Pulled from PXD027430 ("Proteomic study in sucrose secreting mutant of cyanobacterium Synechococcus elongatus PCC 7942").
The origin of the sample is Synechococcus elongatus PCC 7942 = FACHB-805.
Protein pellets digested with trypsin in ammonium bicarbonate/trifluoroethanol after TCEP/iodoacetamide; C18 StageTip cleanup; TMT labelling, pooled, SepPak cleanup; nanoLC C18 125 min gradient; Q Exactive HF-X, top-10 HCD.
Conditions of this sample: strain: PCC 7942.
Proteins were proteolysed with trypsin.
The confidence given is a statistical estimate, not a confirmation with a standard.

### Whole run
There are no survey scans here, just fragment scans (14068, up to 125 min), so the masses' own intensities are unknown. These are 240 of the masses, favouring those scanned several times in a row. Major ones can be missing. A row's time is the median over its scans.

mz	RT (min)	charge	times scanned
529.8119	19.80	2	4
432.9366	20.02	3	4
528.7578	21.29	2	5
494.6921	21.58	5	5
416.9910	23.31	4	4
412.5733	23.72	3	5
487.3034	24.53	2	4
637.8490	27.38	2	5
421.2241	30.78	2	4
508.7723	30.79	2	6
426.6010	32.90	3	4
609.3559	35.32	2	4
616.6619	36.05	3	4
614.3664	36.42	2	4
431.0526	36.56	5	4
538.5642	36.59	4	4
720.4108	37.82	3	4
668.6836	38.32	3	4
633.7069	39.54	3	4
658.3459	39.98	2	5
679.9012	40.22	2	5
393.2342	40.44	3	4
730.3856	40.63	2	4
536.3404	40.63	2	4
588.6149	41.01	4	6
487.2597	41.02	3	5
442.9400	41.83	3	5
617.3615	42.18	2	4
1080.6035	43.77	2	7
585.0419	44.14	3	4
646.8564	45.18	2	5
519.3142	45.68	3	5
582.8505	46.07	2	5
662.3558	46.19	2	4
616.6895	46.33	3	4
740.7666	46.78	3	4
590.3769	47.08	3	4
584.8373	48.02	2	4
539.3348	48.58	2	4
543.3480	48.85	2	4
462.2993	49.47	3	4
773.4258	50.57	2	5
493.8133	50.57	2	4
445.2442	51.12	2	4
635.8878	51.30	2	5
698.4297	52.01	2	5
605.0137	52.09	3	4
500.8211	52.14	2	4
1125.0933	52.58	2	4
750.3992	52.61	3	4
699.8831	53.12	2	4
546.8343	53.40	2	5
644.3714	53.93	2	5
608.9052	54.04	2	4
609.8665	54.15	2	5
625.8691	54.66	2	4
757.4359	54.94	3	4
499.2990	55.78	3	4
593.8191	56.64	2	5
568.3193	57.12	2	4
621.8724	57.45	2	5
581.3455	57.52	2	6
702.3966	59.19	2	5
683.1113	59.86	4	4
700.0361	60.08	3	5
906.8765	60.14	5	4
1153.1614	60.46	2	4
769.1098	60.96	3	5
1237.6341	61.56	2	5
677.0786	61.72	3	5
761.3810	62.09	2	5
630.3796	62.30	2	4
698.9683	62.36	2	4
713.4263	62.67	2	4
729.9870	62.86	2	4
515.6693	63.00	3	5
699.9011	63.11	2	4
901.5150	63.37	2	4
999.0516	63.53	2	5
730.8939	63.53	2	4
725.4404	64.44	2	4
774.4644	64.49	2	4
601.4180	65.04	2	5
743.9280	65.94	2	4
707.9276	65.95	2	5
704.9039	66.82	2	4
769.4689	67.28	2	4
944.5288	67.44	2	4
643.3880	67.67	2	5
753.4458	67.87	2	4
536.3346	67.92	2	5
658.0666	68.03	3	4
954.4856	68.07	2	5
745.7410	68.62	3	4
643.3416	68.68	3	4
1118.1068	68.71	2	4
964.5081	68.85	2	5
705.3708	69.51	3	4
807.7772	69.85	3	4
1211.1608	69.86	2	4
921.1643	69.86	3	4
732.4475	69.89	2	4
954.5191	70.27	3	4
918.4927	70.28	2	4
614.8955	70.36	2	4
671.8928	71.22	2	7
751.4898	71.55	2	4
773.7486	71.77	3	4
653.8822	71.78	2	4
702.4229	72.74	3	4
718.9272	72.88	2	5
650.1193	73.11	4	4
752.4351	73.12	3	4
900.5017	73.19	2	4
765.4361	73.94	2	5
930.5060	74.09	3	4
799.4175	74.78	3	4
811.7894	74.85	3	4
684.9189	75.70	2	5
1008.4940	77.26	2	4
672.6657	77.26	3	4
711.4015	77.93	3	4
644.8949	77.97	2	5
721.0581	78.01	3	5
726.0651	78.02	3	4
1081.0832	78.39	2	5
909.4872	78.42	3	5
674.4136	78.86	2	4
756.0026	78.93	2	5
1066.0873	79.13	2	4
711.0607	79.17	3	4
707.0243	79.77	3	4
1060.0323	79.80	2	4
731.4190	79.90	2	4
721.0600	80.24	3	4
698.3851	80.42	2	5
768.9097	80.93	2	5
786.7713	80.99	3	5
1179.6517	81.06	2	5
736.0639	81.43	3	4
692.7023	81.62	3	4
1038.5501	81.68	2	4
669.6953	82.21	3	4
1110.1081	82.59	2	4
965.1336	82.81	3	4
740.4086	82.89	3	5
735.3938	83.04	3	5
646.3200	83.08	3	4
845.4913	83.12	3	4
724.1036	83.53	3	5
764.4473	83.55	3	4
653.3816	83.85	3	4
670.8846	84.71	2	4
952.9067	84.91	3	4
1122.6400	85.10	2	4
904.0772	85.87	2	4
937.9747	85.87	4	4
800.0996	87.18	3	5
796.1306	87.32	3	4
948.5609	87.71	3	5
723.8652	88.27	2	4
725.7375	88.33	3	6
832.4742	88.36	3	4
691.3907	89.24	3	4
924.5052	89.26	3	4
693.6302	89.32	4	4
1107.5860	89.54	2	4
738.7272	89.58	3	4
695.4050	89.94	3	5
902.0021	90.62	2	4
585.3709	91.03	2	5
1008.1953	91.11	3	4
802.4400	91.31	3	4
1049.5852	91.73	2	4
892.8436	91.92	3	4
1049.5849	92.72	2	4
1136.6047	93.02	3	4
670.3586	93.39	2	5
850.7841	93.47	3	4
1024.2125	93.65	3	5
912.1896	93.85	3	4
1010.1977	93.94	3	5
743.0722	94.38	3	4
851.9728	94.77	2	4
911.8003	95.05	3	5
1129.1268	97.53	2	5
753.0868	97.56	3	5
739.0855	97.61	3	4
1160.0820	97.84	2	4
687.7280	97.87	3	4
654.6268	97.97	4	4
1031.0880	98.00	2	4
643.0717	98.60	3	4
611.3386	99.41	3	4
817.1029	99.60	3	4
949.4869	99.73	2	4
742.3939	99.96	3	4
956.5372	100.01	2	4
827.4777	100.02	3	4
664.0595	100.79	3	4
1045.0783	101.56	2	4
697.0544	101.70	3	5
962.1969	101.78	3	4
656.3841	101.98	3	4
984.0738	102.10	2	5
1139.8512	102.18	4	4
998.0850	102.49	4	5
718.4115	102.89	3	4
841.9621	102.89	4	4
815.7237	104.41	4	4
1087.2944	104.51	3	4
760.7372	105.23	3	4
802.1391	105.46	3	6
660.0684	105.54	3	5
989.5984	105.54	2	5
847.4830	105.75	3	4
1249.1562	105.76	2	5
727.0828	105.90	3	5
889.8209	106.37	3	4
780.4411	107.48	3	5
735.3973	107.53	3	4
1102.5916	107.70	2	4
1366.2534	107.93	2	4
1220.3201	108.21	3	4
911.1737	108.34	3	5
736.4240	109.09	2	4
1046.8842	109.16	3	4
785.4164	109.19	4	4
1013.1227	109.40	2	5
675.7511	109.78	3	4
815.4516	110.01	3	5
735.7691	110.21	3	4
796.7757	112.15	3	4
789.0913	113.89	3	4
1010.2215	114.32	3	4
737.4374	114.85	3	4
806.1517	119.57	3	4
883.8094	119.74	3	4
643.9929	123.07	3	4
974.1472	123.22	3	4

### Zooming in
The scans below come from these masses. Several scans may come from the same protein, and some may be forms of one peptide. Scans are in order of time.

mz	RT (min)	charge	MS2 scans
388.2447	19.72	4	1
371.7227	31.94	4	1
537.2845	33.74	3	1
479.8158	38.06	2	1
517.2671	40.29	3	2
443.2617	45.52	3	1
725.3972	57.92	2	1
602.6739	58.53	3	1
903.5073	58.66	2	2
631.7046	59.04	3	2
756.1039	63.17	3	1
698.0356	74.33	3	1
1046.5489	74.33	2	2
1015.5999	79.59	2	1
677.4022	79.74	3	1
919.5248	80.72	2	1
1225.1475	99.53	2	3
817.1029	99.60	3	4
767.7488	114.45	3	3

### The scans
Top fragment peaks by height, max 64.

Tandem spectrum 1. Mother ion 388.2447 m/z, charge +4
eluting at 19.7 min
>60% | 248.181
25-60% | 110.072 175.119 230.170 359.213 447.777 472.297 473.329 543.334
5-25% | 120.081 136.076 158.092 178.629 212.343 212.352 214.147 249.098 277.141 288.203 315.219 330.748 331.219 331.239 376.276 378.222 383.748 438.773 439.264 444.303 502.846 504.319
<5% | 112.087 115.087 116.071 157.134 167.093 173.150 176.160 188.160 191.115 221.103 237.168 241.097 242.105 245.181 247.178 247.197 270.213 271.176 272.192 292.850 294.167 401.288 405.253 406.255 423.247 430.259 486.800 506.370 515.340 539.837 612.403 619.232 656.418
Peak assignments: 376.276 = y1 +K[+229.1629], 473.329 = y2 +P, 237.168 = y2++, 315.219 = y3++ +R, 383.748 = y4++ +H, 447.777 = y5++ +Q, 504.319 = y6++ +L, 539.837 = y7++ +A, 359.213 = b1 +[+229.1629]-E, 472.297 = b2 +L, 543.334 = b3 +A, 656.418 = b4 +L, 612.403 = y3-NH3, 439.264 = y5-NH3++, 331.219 = a1, 444.303 = a2, 515.340 = a3, 294.167 = int HR, 110.072 = immonium H, 112.087 = immonium R-NH3, 230.170 = whole tag
Proposed peptide: [+229.1629]-ELALQHRPK[+229.1629]
Estimated confidence: 99%
Could also be: nothing close
Protein: Serine hydroxymethyltransferase (glyA, Q31RK5)

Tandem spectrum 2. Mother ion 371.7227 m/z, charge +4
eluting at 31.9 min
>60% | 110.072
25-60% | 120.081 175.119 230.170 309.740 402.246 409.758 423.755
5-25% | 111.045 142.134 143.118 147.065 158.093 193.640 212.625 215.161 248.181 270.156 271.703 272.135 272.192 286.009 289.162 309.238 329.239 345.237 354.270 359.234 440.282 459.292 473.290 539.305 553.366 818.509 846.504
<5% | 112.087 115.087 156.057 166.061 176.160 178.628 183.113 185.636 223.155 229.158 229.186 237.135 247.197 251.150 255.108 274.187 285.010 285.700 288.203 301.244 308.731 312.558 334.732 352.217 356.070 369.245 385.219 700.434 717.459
Peak assignments: 175.119 = y1 +R, 289.162 = y2 +N, 402.246 = y3 +L, 539.305 = y4 +H, 270.156 = y4++, 193.640 = b1++ +[+229.1629]-R, 229.158 = b2++ +A, 285.700 = b3++ +I, 717.459 = b4 +F, 359.234 = b4++, 846.504 = b5 +E, 423.755 = b5++, 473.290 = b6++ +V, 158.093 = y1-NH3, 272.135 = y2-NH3, 385.219 = y3-NH3, 440.282 = b2-NH3, 553.366 = b3-NH3, 700.434 = b4-NH3, 818.509 = a5, 223.155 = int HL-CO, 237.135 = int VH, 251.150 = int HL, 110.072 = immonium H, 112.087 = immonium R-NH3, 120.081 = immonium F, 230.170 = whole tag
Proposed peptide: [+229.1629]-RAIFEVHLNR
Estimated confidence: 99%
Could also be: nothing close
Protein: Uncharacterized AAA domain-containing protein ycf46 (Synpcc7942_1620, Q31MR9)

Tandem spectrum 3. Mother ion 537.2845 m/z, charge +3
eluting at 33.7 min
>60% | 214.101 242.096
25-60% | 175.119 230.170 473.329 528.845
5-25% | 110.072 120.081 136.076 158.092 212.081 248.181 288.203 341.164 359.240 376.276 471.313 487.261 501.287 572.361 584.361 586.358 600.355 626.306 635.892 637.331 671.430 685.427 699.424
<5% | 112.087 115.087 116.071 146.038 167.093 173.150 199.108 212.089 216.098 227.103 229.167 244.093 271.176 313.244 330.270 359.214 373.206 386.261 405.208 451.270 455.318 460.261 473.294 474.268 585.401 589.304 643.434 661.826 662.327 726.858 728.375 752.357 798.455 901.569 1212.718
Peak assignments: 175.119 = y1 +R, 288.203 = y2 +I, 359.240 = y3 +A, 474.268 = y4 +D, 637.331 = y5 +Y, 752.357 = y6 +D, 359.214 = b1 +[+229.1629]-E, 460.261 = b2 +T, 589.304 = b3 +E, 373.206 = b4++ +R, 487.261 = b6++ +LD, 626.306 = b8++ +YD, 661.826 = b9++ +A, 158.092 = y1-NH3, 271.176 = y2-NH3, 728.375 = b4-NH3, 112.087 = immonium R-NH3, 136.076 = immonium Y, 230.170 = whole tag, 662.327 = b9++ isotope
Proposed peptide: [+229.1629]-ETERLDYDAIR
Estimated confidence: 99%
Could also be: nothing close
Protein: Serine hydroxymethyltransferase (glyA, Q31RK5)

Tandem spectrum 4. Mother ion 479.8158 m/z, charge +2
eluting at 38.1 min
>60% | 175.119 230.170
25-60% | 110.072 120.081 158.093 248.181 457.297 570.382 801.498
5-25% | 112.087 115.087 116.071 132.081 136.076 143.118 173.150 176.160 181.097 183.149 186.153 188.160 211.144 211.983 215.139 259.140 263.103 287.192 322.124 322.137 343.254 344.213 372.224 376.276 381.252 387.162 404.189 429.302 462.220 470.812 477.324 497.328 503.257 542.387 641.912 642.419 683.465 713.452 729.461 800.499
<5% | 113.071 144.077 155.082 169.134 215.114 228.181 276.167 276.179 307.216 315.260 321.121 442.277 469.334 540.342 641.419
Peak assignments: 175.119 = y1 +R, 276.167 = y2 +T, 287.192 = b1 +[+229.1629]-G, 344.213 = b2 +G, 457.297 = b3 +L, 570.382 = b4 +I, 683.465 = b5 +L, 158.093 = y1-NH3, 259.140 = y2-NH3, 372.224 = y3-NH3, 429.302 = a3, 542.387 = a4, 470.812 = precursor-H2O++, 112.087 = immonium R-NH3, 230.170 = whole tag
Proposed peptide: [+229.1629]-GGLILTR
Estimated confidence: 98%
Could also be: nothing close
Protein: Serine hydroxymethyltransferase (glyA, Q31RK5)

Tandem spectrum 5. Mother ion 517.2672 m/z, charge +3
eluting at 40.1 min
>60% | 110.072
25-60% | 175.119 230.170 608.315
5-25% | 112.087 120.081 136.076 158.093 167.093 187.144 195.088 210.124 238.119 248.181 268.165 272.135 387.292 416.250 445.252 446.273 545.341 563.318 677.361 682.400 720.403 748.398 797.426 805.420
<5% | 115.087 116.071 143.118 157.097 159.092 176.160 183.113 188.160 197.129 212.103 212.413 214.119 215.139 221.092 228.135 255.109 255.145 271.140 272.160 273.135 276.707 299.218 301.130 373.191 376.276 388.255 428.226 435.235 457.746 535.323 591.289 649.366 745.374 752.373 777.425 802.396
Peak assignments: 175.119 = y1 +R, 445.252 = y4 +GVN, 608.315 = y5 +Y, 745.374 = y6 +H, 373.191 = y6++, 802.396 = y7 +G, 416.250 = b1 +[+229.1629]-W, 563.318 = b2 +F, 677.361 = b3 +N, 748.398 = b4 +A, 805.420 = b5 +G, 158.093 = y1-NH3, 272.135 = y2-NH3, 428.226 = y4-NH3, 591.289 = y5-NH3, 388.255 = a1, 535.323 = a2, 649.366 = a3, 720.403 = a4, 777.425 = a5, 157.097 = int GV, 167.093 = int GH-CO, 195.088 = int GH, 214.119 = int VN, 221.092 = int YG, 271.140 = int GVN, 273.135 = int HY-CO, 301.130 = int HY, 110.072 = immonium H, 112.087 = immonium R-NH3, 120.081 = immonium F, 136.076 = immonium Y, 159.092 = immonium W, 230.170 = whole tag
Proposed peptide: [+229.1629]-WFNAGHYGVNR
Estimated confidence: 99%
Could also be: nothing close
Protein: Serine hydroxymethyltransferase (glyA, Q31RK5)

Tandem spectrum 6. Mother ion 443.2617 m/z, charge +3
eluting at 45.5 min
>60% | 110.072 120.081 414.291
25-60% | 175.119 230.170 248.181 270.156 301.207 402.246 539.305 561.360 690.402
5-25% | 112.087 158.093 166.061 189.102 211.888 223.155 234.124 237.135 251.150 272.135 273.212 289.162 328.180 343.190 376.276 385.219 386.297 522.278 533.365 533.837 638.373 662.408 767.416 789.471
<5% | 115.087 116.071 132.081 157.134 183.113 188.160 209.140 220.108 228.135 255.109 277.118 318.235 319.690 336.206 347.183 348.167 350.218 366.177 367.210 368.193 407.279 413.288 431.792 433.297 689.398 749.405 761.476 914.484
Against scan 2, this peptide measures about 156.10 Da lighter. Recurring here: that scan's y1, y2, y3, y4 and y4++. Shifted by that mass: scan 2's b4 to 561.360 (b3 here), b5 to 690.402 (b4 here).
Peak assignments: 175.119 = y1 +R, 289.162 = y2 +N, 402.246 = y3 +L, 539.305 = y4 +H, 270.156 = y4++, 638.373 = y5 +V, 319.690 = y5++, 767.416 = y6 +E, 914.484 = y7 +F, 301.207 = b1 +[+229.1629]-A, 414.291 = b2 +I, 561.360 = b3 +F, 690.402 = b4 +E, 789.471 = b5 +V, 158.093 = y1-NH3, 272.135 = y2-NH3, 385.219 = y3-NH3, 522.278 = y4-NH3, 749.405 = y6-H2O, 273.212 = a1, 386.297 = a2, 533.365 = a3, 662.408 = a4, 761.476 = a5, 209.140 = int VH-CO, 223.155 = int HL-CO, 228.135 = int LN, 237.135 = int VH, 251.150 = int HL, 277.118 = int FE, 348.167 = int EVH-H2O, 350.218 = int VHL, 366.177 = int EVH, 110.072 = immonium H, 112.087 = immonium R-NH3, 120.081 = immonium F, 230.170 = whole tag
Proposed peptide: [+229.1629]-AIFEVHLNR
Estimated confidence: 99%
Could also be: nothing close
Protein: Uncharacterized AAA domain-containing protein ycf46 (Synpcc7942_1620, Q31MR9)

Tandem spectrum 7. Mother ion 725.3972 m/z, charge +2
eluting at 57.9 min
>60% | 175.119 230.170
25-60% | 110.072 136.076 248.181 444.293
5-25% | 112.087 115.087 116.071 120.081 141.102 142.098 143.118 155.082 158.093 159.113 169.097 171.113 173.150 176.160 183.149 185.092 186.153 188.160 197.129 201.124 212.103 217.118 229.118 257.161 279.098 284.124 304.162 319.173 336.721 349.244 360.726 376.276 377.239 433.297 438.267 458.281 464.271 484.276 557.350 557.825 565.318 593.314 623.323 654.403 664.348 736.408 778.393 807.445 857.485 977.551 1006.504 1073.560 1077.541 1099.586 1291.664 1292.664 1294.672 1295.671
Peak assignments: 175.119 = y1 +R, 444.293 = y4 +AVV, 857.485 = y8, 1073.560 = y10 +SE, 377.239 = b1 +[+229.1629]-F, 464.271 = b2 +S, 593.314 = b3 +E, 664.348 = b4 +A, 778.393 = b5 +N, 1006.504 = b7 +LD, 1077.541 = b8 +A, 158.093 = y1-NH3, 257.161 = y2-NH3, 349.244 = a1, 565.318 = a3, 112.087 = immonium R-NH3, 120.081 = immonium F, 230.170 = whole tag
Proposed peptide: [+229.1629]-FSEANLDAVVR
Estimated confidence: 99%
Could also be: nothing close
Protein: Uncharacterized AAA domain-containing protein ycf46 (Synpcc7942_1620, Q31MR9)

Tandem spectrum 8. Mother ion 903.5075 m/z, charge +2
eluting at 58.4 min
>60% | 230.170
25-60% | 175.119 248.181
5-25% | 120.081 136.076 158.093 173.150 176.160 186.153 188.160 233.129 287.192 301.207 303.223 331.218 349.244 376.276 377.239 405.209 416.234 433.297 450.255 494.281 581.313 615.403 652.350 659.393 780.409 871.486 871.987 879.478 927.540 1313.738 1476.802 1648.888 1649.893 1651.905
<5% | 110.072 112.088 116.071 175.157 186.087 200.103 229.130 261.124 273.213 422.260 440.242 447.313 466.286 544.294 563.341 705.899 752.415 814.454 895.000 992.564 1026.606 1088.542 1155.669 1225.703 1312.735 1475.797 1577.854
Peak assignments: 175.119 = y1 +R, 814.454 = y8, 927.540 = y9 +I, 1026.606 = y10 +V, 1225.703 = y12 +AQ, 1312.735 = y13 +S, 1475.797 = y14 +Y, 331.218 = b1 +[+229.1629]-T, 494.281 = b2 +Y, 581.313 = b3 +S, 652.350 = b4 +A, 780.409 = b5 +Q, 879.478 = b6 +V, 992.564 = b7 +I, 158.093 = y1-NH3, 229.130 = y2-NH3, 303.223 = a1, 466.286 = a2, 752.415 = a5, 895.000 = precursor-NH3++, 112.088 = immonium R-NH3, 136.076 = immonium Y, 230.170 = whole tag, 1313.738 = y13 isotope
Proposed peptide: [+229.1629]-TYSAQVIANAQALAR
Estimated confidence: 99%
Could also be: nothing close
Protein: Serine hydroxymethyltransferase (glyA, Q31RK5)

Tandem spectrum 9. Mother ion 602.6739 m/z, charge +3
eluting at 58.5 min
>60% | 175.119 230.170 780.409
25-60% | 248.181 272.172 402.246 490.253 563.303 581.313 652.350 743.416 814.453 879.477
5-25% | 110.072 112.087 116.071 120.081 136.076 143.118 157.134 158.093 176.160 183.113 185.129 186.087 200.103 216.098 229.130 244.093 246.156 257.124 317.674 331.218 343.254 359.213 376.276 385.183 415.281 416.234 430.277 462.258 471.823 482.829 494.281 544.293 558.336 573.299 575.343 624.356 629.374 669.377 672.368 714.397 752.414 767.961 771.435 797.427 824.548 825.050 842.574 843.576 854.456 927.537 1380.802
The same neutral mass as scan 8, at another charge and at about the same time. Shared peaks include scan 8's b2, b3, b4, b5, b6, y1, y8 and y9.
Peak assignments: 175.119 = y1 +R, 246.156 = y2 +A, 430.277 = y4 +AL, 558.336 = y5 +Q, 629.374 = y6 +A, 743.416 = y7 +N, 814.453 = y8 +A, 927.537 = y9 +I, 331.218 = b1 +[+229.1629]-T, 494.281 = b2 +Y, 581.313 = b3 +S, 652.350 = b4 +A, 780.409 = b5 +Q, 879.477 = b6 +V, 158.093 = y1-NH3, 229.130 = y2-NH3, 797.427 = y8-NH3, 563.303 = b3-H2O, 624.356 = a4, 752.414 = a5, 157.134 = int IA-CO, 185.129 = int IA, 186.087 = int AN, 200.103 = int AQ, 257.124 = int ANA, 385.183 = int ANAQ, 112.087 = immonium R-NH3, 136.076 = immonium Y, 230.170 = whole tag
Proposed peptide: [+229.1629]-TYSAQVIANAQALAR
Estimated confidence: 99%
Could also be: nothing close
Protein: Serine hydroxymethyltransferase (glyA, Q31RK5)

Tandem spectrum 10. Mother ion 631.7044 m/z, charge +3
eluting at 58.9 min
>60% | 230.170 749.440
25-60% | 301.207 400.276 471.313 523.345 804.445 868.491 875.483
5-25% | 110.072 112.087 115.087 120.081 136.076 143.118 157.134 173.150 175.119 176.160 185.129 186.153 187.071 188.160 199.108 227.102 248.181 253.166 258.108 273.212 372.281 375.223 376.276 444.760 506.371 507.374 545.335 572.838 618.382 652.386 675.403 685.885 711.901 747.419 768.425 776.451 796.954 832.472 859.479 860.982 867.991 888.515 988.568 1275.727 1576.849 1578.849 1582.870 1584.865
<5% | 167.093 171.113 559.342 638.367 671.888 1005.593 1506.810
Peak assignments: 376.276 = y1 +K[+229.1629], 523.345 = y2 +F, 652.386 = y3 +E, 749.440 = y4 +P, 375.223 = y4++, 545.335 = y7++ +ALR, 1275.727 = y9 +GE, 638.367 = y9++, 711.901 = y10++ +F, 747.419 = y11++ +A, 796.954 = y12++ +V, 301.207 = b1 +[+229.1629]-A, 400.276 = b2 +V, 471.313 = b3 +A, 618.382 = b4 +F, 675.403 = b5 +G, 804.445 = b6 +E, 875.483 = b7 +A, 988.568 = b8 +L, 572.838 = b9++ +R, 685.885 = b11++ +PE, 888.515 = y5-NH3, 444.760 = y5-NH3++, 273.212 = a1, 372.281 = a2, 776.451 = a6, 143.118 = int VA-CO, 157.134 = int AL-CO, 171.113 = int VA, 185.129 = int AL, 187.071 = int GE, 199.108 = int PE-CO, 227.102 = int PE, 258.108 = int GEA, 112.087 = immonium R-NH3, 120.081 = immonium F, 230.170 = whole tag
Proposed peptide: [+229.1629]-AVAFGEALRPEFK[+229.1629]
Estimated confidence: 99%
Could also be: nothing close
Protein: Serine hydroxymethyltransferase (glyA, Q31RK5)

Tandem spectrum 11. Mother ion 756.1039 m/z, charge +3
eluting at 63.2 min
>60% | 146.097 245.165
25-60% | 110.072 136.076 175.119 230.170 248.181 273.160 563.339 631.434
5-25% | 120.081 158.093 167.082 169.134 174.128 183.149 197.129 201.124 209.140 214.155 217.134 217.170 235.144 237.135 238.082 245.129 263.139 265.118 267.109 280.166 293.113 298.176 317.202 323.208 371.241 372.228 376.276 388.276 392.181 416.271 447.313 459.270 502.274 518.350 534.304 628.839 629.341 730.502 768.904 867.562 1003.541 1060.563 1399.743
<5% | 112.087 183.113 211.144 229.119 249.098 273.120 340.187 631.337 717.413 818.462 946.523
Peak assignments: 376.276 = y1 +K[+229.1629], 447.313 = y2 +A, 518.350 = y3 +A, 631.434 = y4 +I, 730.502 = y5 +V, 867.562 = y6 +H, 317.202 = b1 +[+229.1629]-S, 416.271 = b2 +V, 563.339 = b3 +F, 717.413 = b5 +PG, 818.462 = b6 +T, 946.523 = b7 +Q, 1003.541 = b8 +G, 1060.563 = b9 +G, 1399.743 = b12 +PLE, 768.904 = b13++ +H, 388.276 = a2, 340.187 = int PLE, 110.072 = immonium H, 120.081 = immonium F, 230.170 = whole tag
Proposed peptide: [+229.1629]-SVFPGTQGGPLEHVIAAK[+229.1629]
Estimated confidence: 99%
Could also be: nothing close
Protein: Serine hydroxymethyltransferase (glyA, Q31RK5)

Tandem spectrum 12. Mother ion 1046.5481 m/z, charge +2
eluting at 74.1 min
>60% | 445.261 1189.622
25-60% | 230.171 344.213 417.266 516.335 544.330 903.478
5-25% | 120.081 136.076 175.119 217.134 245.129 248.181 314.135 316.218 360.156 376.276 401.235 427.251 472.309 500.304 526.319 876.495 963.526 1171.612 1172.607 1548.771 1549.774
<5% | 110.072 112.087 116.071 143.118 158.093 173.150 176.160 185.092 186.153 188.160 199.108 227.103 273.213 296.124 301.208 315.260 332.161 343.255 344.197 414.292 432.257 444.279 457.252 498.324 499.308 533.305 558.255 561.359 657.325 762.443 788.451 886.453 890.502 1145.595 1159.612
Peak assignments: 175.119 = y1 +R, 432.257 = y4 +SGI, 533.305 = y5 +T, 876.495 = y8 +PFV, 963.526 = y9 +S, 1189.622 = y11 +PE, 1548.771 = y14 +PFD, 344.213 = b1 +[+229.1629]-N, 445.261 = b2 +T, 544.330 = b3 +V, 788.451 = b5 +PF, 903.478 = b6 +D, 158.093 = y1-NH3, 1171.612 = y11-H2O, 427.251 = b2-H2O, 526.319 = b3-H2O, 886.453 = b6-NH3, 316.218 = a1, 417.266 = a2, 516.335 = a3, 185.092 = int SP, 199.108 = int PE-CO, 217.134 = int PF-CO, 227.103 = int PE, 245.129 = int PF, 296.124 = int PES-H2O, 314.135 = int PES, 332.161 = int SPF, 344.197 = int VPF, 360.156 = int PFD, 558.255 = int PESPF, 657.325 = int PESPFV, 112.087 = immonium R-NH3, 120.081 = immonium F, 230.171 = whole tag, 1172.607 = y11-H2O isotope, 1549.774 = y14 isotope
Proposed peptide: [+229.1629]-NTVPFDPESPFVTSGIR
Estimated confidence: 99%
Could also be: nothing close
Protein: Serine hydroxymethyltransferase (glyA, Q31RK5)

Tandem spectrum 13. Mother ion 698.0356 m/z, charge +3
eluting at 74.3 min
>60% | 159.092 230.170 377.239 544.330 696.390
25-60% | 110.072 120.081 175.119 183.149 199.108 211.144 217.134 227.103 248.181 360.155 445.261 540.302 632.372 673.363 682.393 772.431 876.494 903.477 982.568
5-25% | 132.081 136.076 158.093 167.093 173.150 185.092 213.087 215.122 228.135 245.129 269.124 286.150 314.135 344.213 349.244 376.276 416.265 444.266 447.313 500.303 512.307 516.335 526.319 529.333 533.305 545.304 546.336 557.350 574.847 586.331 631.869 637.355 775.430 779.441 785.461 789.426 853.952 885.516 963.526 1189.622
Same neutral mass as scan 12, at another charge and at about the same time. The peaks in common include that scan's b2, b3, b6, y1, y5, y8, y9 and y11.
Peak assignments: 175.119 = y1 +R, 533.305 = y5, 632.372 = y6 +V, 779.441 = y7 +F, 876.494 = y8 +P, 963.526 = y9 +S, 1189.622 = y11 +PE, 344.213 = b1 +[+229.1629]-N, 445.261 = b2 +T, 544.330 = b3 +V, 903.477 = b6 +PFD, 158.093 = y1-NH3, 526.319 = b3-H2O, 516.335 = a3, 314.135 = int PES, 360.155 = int PFD, 120.081 = immonium F, 230.170 = whole tag
Proposed peptide: [+229.1629]-NTVPFDPESPFVTSGIR
Estimated confidence: 99%
Could also be: nothing close
Protein: Serine hydroxymethyltransferase (glyA, Q31RK5)

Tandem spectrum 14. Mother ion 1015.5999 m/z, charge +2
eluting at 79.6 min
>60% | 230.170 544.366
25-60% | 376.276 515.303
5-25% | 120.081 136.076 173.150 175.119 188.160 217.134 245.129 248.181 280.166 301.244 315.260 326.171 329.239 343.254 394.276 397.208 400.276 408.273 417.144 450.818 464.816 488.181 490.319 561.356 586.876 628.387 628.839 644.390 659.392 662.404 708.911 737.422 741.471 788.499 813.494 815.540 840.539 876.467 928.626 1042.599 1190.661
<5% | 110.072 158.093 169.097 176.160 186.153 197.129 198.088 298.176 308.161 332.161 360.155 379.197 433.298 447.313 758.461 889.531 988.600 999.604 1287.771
Peak assignments: 376.276 = y1 +K[+229.1629], 490.319 = y2 +N, 561.356 = y3 +A, 662.404 = y4 +T, 889.531 = y6 +NI, 988.600 = y7 +V, 1190.661 = y9 +SD, 329.239 = b1 +[+229.1629]-V, 400.276 = b2 +A, 515.303 = b3 +D, 628.387 = b4 +L, 741.471 = b5 +L, 840.539 = b6 +V, 1042.599 = b8 +SD, 644.390 = y4-H2O, 301.244 = a1, 230.170 = whole tag
Proposed peptide: [+229.1629]-VADLLVSDVNITANK[+229.1629]
Estimated confidence: 99%
Could also be: nothing close
Protein: Serine hydroxymethyltransferase (glyA, Q31RK5)

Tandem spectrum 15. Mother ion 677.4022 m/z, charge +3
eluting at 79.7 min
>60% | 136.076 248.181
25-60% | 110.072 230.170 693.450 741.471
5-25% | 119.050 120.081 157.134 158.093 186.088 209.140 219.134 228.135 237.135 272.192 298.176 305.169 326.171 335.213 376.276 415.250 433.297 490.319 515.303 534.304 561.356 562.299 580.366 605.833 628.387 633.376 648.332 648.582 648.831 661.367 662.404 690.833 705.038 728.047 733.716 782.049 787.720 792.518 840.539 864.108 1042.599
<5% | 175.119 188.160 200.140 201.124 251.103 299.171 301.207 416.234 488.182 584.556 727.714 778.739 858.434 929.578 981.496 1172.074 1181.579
Same neutral mass as scan 14, in a different charge state and at about the same time. Recurring here: scan 14's b4, b5, b6, b8, y1, y2, y3 and y4.
Peak assignments: 376.276 = y1 +K[+229.1629], 490.319 = y2 +N, 561.356 = y3 +A, 662.404 = y4 +T, 515.303 = b3 +[+229.1629]-VAD, 628.387 = b4 +L, 741.471 = b5 +L, 840.539 = b6 +V, 1042.599 = b8 +SD, 230.170 = whole tag
Proposed peptide: [+229.1629]-VADLLVSDVNITANK[+229.1629]
Estimated confidence: 99%
Could also be: nothing close
Protein: Serine hydroxymethyltransferase (glyA, Q31RK5)

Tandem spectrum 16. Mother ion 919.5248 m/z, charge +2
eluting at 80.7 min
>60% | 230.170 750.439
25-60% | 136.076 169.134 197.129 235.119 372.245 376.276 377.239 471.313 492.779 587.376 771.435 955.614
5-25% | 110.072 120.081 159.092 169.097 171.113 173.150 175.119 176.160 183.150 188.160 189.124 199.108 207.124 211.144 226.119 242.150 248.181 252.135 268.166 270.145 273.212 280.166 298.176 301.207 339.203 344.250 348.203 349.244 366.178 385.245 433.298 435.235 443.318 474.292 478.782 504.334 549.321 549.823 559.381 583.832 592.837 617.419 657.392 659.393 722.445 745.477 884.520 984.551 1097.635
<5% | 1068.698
Peak assignments: 189.124 = y2 +AV, 385.245 = y4 +PV, 377.239 = b1 +[+229.1629]-F, 474.292 = b2 +P, 587.376 = b3 +L, 750.439 = b4 +Y, 984.551 = b6 +PH, 1097.635 = b7 +L, 549.321 = b7++, 592.837 = b8++ +S, 171.113 = y2-H2O, 583.832 = b8-H2O++, 349.244 = a1, 559.381 = a3, 722.445 = a4, 252.135 = int PAT-H2O, 268.166 = int PVA, 270.145 = int PAT, 280.166 = int LSP-H2O, 298.176 = int LSP, 348.203 = int PHL, 435.235 = int PHLS, 110.072 = immonium H, 120.081 = immonium F, 136.076 = immonium Y, 230.170 = whole tag, 549.823 = b7++ isotope
Proposed peptide: [+229.1629]-FPLYPHLSPATPVAV
Estimated confidence: 99%
Could also be: nothing close
Protein: Serine hydroxymethyltransferase (glyA, Q31RK5)
Probable co-eluting peptide: [+229.1629]-AAVWNLPLQLQK[+229.1629] (2+, m/z 920.07): 372.245 = b2, 376.276 = y1, 471.313 = b3, 504.334 = y2, 617.419 = y3, 657.392 = b4, 745.477 = y4, 771.435 = b5, 884.520 = b6, 955.614 = y6, 1068.698 = y7

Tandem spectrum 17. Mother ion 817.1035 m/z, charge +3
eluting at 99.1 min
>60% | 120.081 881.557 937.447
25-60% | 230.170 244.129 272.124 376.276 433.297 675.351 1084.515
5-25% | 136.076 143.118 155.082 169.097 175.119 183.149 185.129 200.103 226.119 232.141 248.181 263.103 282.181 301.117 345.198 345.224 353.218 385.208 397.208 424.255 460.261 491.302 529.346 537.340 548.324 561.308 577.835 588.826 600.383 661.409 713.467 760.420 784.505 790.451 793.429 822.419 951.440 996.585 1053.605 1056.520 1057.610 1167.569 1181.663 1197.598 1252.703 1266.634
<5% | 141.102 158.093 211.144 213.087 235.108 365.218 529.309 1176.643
Peak assignments: 175.119 = y1 +R, 232.141 = y2 +G, 345.224 = y3 +I, 529.346 = y5 +AI, 600.383 = y6 +A, 713.467 = y7 +I, 784.505 = y8 +A, 881.557 = y9 +P, 996.585 = y10 +D, 1053.605 = y11 +G, 1181.663 = y12 +Q, 1252.703 = y13 +A, 460.261 = b2 +[+229.1629]-TE, 561.308 = b3 +T, 675.351 = b4 +N, 822.419 = b5 +F, 937.447 = b6 +D, 1084.515 = b7 +F, 1197.598 = b8 +L, 158.093 = y1-NH3, 1056.520 = a7, 141.102 = int PA-CO, 169.097 = int PA, 185.129 = int LA, 200.103 = int AQ, 213.087 = int DP, 235.108 = int FD-CO, 263.103 = int FD, 282.181 = int PAI, 301.117 = int QGD, 353.218 = int PAIA, 397.208 = int DPAI, 424.255 = int PAIAA, 537.340 = int PAIAAI, 120.081 = immonium F, 230.170 = whole tag
Proposed peptide: [+229.1629]-TETNFDFLAQGDPAIAAIIGR
Estimated confidence: 99%
Could also be: nothing close
Protein: Serine hydroxymethyltransferase (glyA, Q31RK5)

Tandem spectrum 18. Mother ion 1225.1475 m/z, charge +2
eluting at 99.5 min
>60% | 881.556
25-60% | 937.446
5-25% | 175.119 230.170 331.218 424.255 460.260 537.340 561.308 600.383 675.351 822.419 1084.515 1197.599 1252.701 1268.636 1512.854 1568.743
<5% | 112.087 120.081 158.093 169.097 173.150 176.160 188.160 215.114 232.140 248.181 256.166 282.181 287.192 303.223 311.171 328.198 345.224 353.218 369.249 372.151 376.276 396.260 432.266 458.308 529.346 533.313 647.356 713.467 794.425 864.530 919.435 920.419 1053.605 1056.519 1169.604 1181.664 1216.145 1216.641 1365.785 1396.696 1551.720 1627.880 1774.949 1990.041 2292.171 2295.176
The same neutral mass as scan 17, in a different charge state and at about the same time. Recurring here: scan 17's y3, y5, y6, y7, y9, y11, y12 and y13.
Peak assignments: 175.119 = y1 +R, 232.140 = y2 +G, 345.224 = y3 +I, 458.308 = y4 +I, 529.346 = y5 +A, 600.383 = y6 +A, 713.467 = y7 +I, 881.556 = y9 +PA, 1053.605 = y11 +GD, 1181.664 = y12 +Q, 1252.701 = y13 +A, 1365.785 = y14 +L, 1512.854 = y15 +F, 1627.880 = y16 +D, 1774.949 = y17 +F, 1990.041 = y19 +TN, 331.218 = b1 +[+229.1629]-T, 460.260 = b2 +E, 561.308 = b3 +T, 675.351 = b4 +N, 822.419 = b5 +F, 937.446 = b6 +D, 1084.515 = b7 +F, 1197.599 = b8 +L, 1268.636 = b9 +A, 1396.696 = b10 +Q, 1568.743 = b12 +GD, 158.093 = y1-NH3, 215.114 = y2-NH3, 328.198 = y3-NH3, 864.530 = y9-NH3, 919.435 = b6-H2O, 920.419 = b6-NH3, 1551.720 = b12-NH3, 303.223 = a1, 432.266 = a2, 533.313 = a3, 647.356 = a4, 794.425 = a5, 1056.519 = a7, 1169.604 = a8, 1216.145 = precursor-H2O++, 1216.641 = precursor-NH3++, 169.097 = int PA, 256.166 = int AIA, 282.181 = int PAI, 353.218 = int PAIA, 369.249 = int IAAI, 372.151 = int AQGD, 424.255 = int PAIAA, 537.340 = int PAIAAI, 112.087 = immonium R-NH3, 120.081 = immonium F, 230.170 = whole tag
Proposed peptide: [+229.1629]-TETNFDFLAQGDPAIAAIIGR
Estimated confidence: 99%
Could also be: nothing close
Protein: Serine hydroxymethyltransferase (glyA, Q31RK5)

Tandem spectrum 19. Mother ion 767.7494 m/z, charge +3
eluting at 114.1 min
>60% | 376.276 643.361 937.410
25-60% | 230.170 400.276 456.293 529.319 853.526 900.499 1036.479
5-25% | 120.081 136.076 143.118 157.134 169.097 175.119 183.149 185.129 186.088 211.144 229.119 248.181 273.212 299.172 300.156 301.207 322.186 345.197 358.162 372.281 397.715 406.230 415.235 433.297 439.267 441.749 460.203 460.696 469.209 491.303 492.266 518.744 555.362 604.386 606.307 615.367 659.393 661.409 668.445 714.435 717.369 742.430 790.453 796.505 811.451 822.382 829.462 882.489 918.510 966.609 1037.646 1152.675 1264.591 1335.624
Peak assignments: 175.119 = y1 +R, 456.293 = y4 +PLA, 555.362 = y5 +V, 668.445 = y6 +L, 796.505 = y7 +Q, 853.526 = y8 +G, 966.609 = y9 +I, 1037.646 = y10 +A, 1152.675 = y11 +D, 345.197 = b1 +[+229.1629]-D, 492.266 = b2 +F, 606.307 = b3 +N, 822.382 = b5 +TD, 937.410 = b6 +D, 1036.479 = b7 +V, 1264.591 = b9 +ID, 1335.624 = b10 +A, 439.267 = y4-NH3, 299.172 = int IGQ, 300.156 = int IDA, 120.081 = immonium F, 230.170 = whole tag
Proposed peptide: [+229.1629]-DFNTDDVIDAIGQLVPLAR
Estimated confidence: 99%
Could also be: nothing close
Protein: Uncharacterized AAA domain-containing protein ycf46 (Synpcc7942_1620, Q31MR9)

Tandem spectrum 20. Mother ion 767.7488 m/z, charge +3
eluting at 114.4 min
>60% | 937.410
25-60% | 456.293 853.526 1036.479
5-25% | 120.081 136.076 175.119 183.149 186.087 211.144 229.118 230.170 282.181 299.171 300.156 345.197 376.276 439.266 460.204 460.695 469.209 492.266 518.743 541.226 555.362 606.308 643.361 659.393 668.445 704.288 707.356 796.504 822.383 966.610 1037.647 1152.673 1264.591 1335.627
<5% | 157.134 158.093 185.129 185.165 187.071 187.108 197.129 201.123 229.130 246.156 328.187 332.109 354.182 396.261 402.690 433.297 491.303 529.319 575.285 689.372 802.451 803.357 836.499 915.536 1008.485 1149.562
Same precursor as scan 19 and at about the same time. Recurring here: scan 19's y4, y5, y6, y7, y8, y9, y10 and y11.
Peak assignments: 175.119 = y1 +R, 246.156 = y2 +A, 456.293 = y4 +PL, 555.362 = y5 +V, 668.445 = y6 +L, 796.504 = y7 +Q, 853.526 = y8 +G, 966.610 = y9 +I, 1037.647 = y10 +A, 1152.673 = y11 +D, 345.197 = b1 +[+229.1629]-D, 492.266 = b2 +F, 606.308 = b3 +N, 707.356 = b4 +T, 822.383 = b5 +D, 937.410 = b6 +D, 1036.479 = b7 +V, 1149.562 = b8 +I, 1264.591 = b9 +D, 1335.627 = b10 +A, 158.093 = y1-NH3, 229.130 = y2-NH3, 439.266 = y4-NH3, 836.499 = y8-NH3, 1008.485 = a7, 157.134 = int AI-CO, 183.149 = int PL-CO, 185.129 = int AI, 186.087 = int GQ, 187.071 = int DA, 197.129 = int VP, 201.123 = int ID-CO, 211.144 = int PL, 229.118 = int ID, 282.181 = int PLA, 299.171 = int IGQ, 300.156 = int IDA, 328.187 = int DVI, 332.109 = int TDD, 120.081 = immonium F, 230.170 = whole tag
Proposed peptide: [+229.1629]-DFNTDDVIDAIGQLVPLAR
Estimated confidence: 99%
Could also be: nothing close
Protein: Uncharacterized AAA domain-containing protein ycf46 (Synpcc7942_1620, Q31MR9)

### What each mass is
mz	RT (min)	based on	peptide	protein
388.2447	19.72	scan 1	[+229.1629]-ELALQHRPK[+229.1629]	glyA
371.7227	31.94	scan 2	[+229.1629]-RAIFEVHLNR	Uncharacterized AAA domain-containing protein ycf46 (Q31MR9)
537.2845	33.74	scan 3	[+229.1629]-ETERLDYDAIR	glyA
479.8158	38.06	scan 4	[+229.1629]-GGLILTR	glyA
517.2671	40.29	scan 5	[+229.1629]-WFNAGHYGVNR	glyA
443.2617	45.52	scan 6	[+229.1629]-AIFEVHLNR	Uncharacterized AAA domain-containing protein ycf46 (Q31MR9)
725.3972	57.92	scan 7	[+229.1629]-FSEANLDAVVR	Uncharacterized AAA domain-containing protein ycf46 (Q31MR9)
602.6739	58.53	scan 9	[+229.1629]-TYSAQVIANAQALAR	glyA
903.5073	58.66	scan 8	[+229.1629]-TYSAQVIANAQALAR	glyA
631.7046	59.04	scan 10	[+229.1629]-AVAFGEALRPEFK[+229.1629]	glyA
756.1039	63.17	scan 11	[+229.1629]-SVFPGTQGGPLEHVIAAK[+229.1629]	glyA
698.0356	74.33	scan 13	[+229.1629]-NTVPFDPESPFVTSGIR	glyA
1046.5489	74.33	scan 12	[+229.1629]-NTVPFDPESPFVTSGIR	glyA
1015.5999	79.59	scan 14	[+229.1629]-VADLLVSDVNITANK[+229.1629]	glyA
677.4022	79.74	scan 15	[+229.1629]-VADLLVSDVNITANK[+229.1629]	glyA
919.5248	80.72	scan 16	[+229.1629]-FPLYPHLSPATPVAV	glyA
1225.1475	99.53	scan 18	[+229.1629]-TETNFDFLAQGDPAIAAIIGR	glyA
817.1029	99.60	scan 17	[+229.1629]-TETNFDFLAQGDPAIAAIIGR	glyA
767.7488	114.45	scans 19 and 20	[+229.1629]-DFNTDDVIDAIGQLVPLAR	Uncharacterized AAA domain-containing protein ycf46 (Q31MR9)

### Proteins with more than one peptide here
- Scans 1, 3, 4, 5, 8, 9, 10, 11, 12, 13, 14, 15, 16, 17 and 18: 11 peptides of Serine hydroxymethyltransferase (glyA, Q31RK5). These scans cover residues 2-22, 140-170, 238-244, 255-300, 332-363 and 413-427 of its 427 residues.
- Scans 2, 6, 7, 19 and 20: 4 peptides of Uncharacterized AAA domain-containing protein ycf46 (Synpcc7942_1620, Q31MR9). These scans cover residues 163-173, 399-408 and 451-469 of its 501 residues.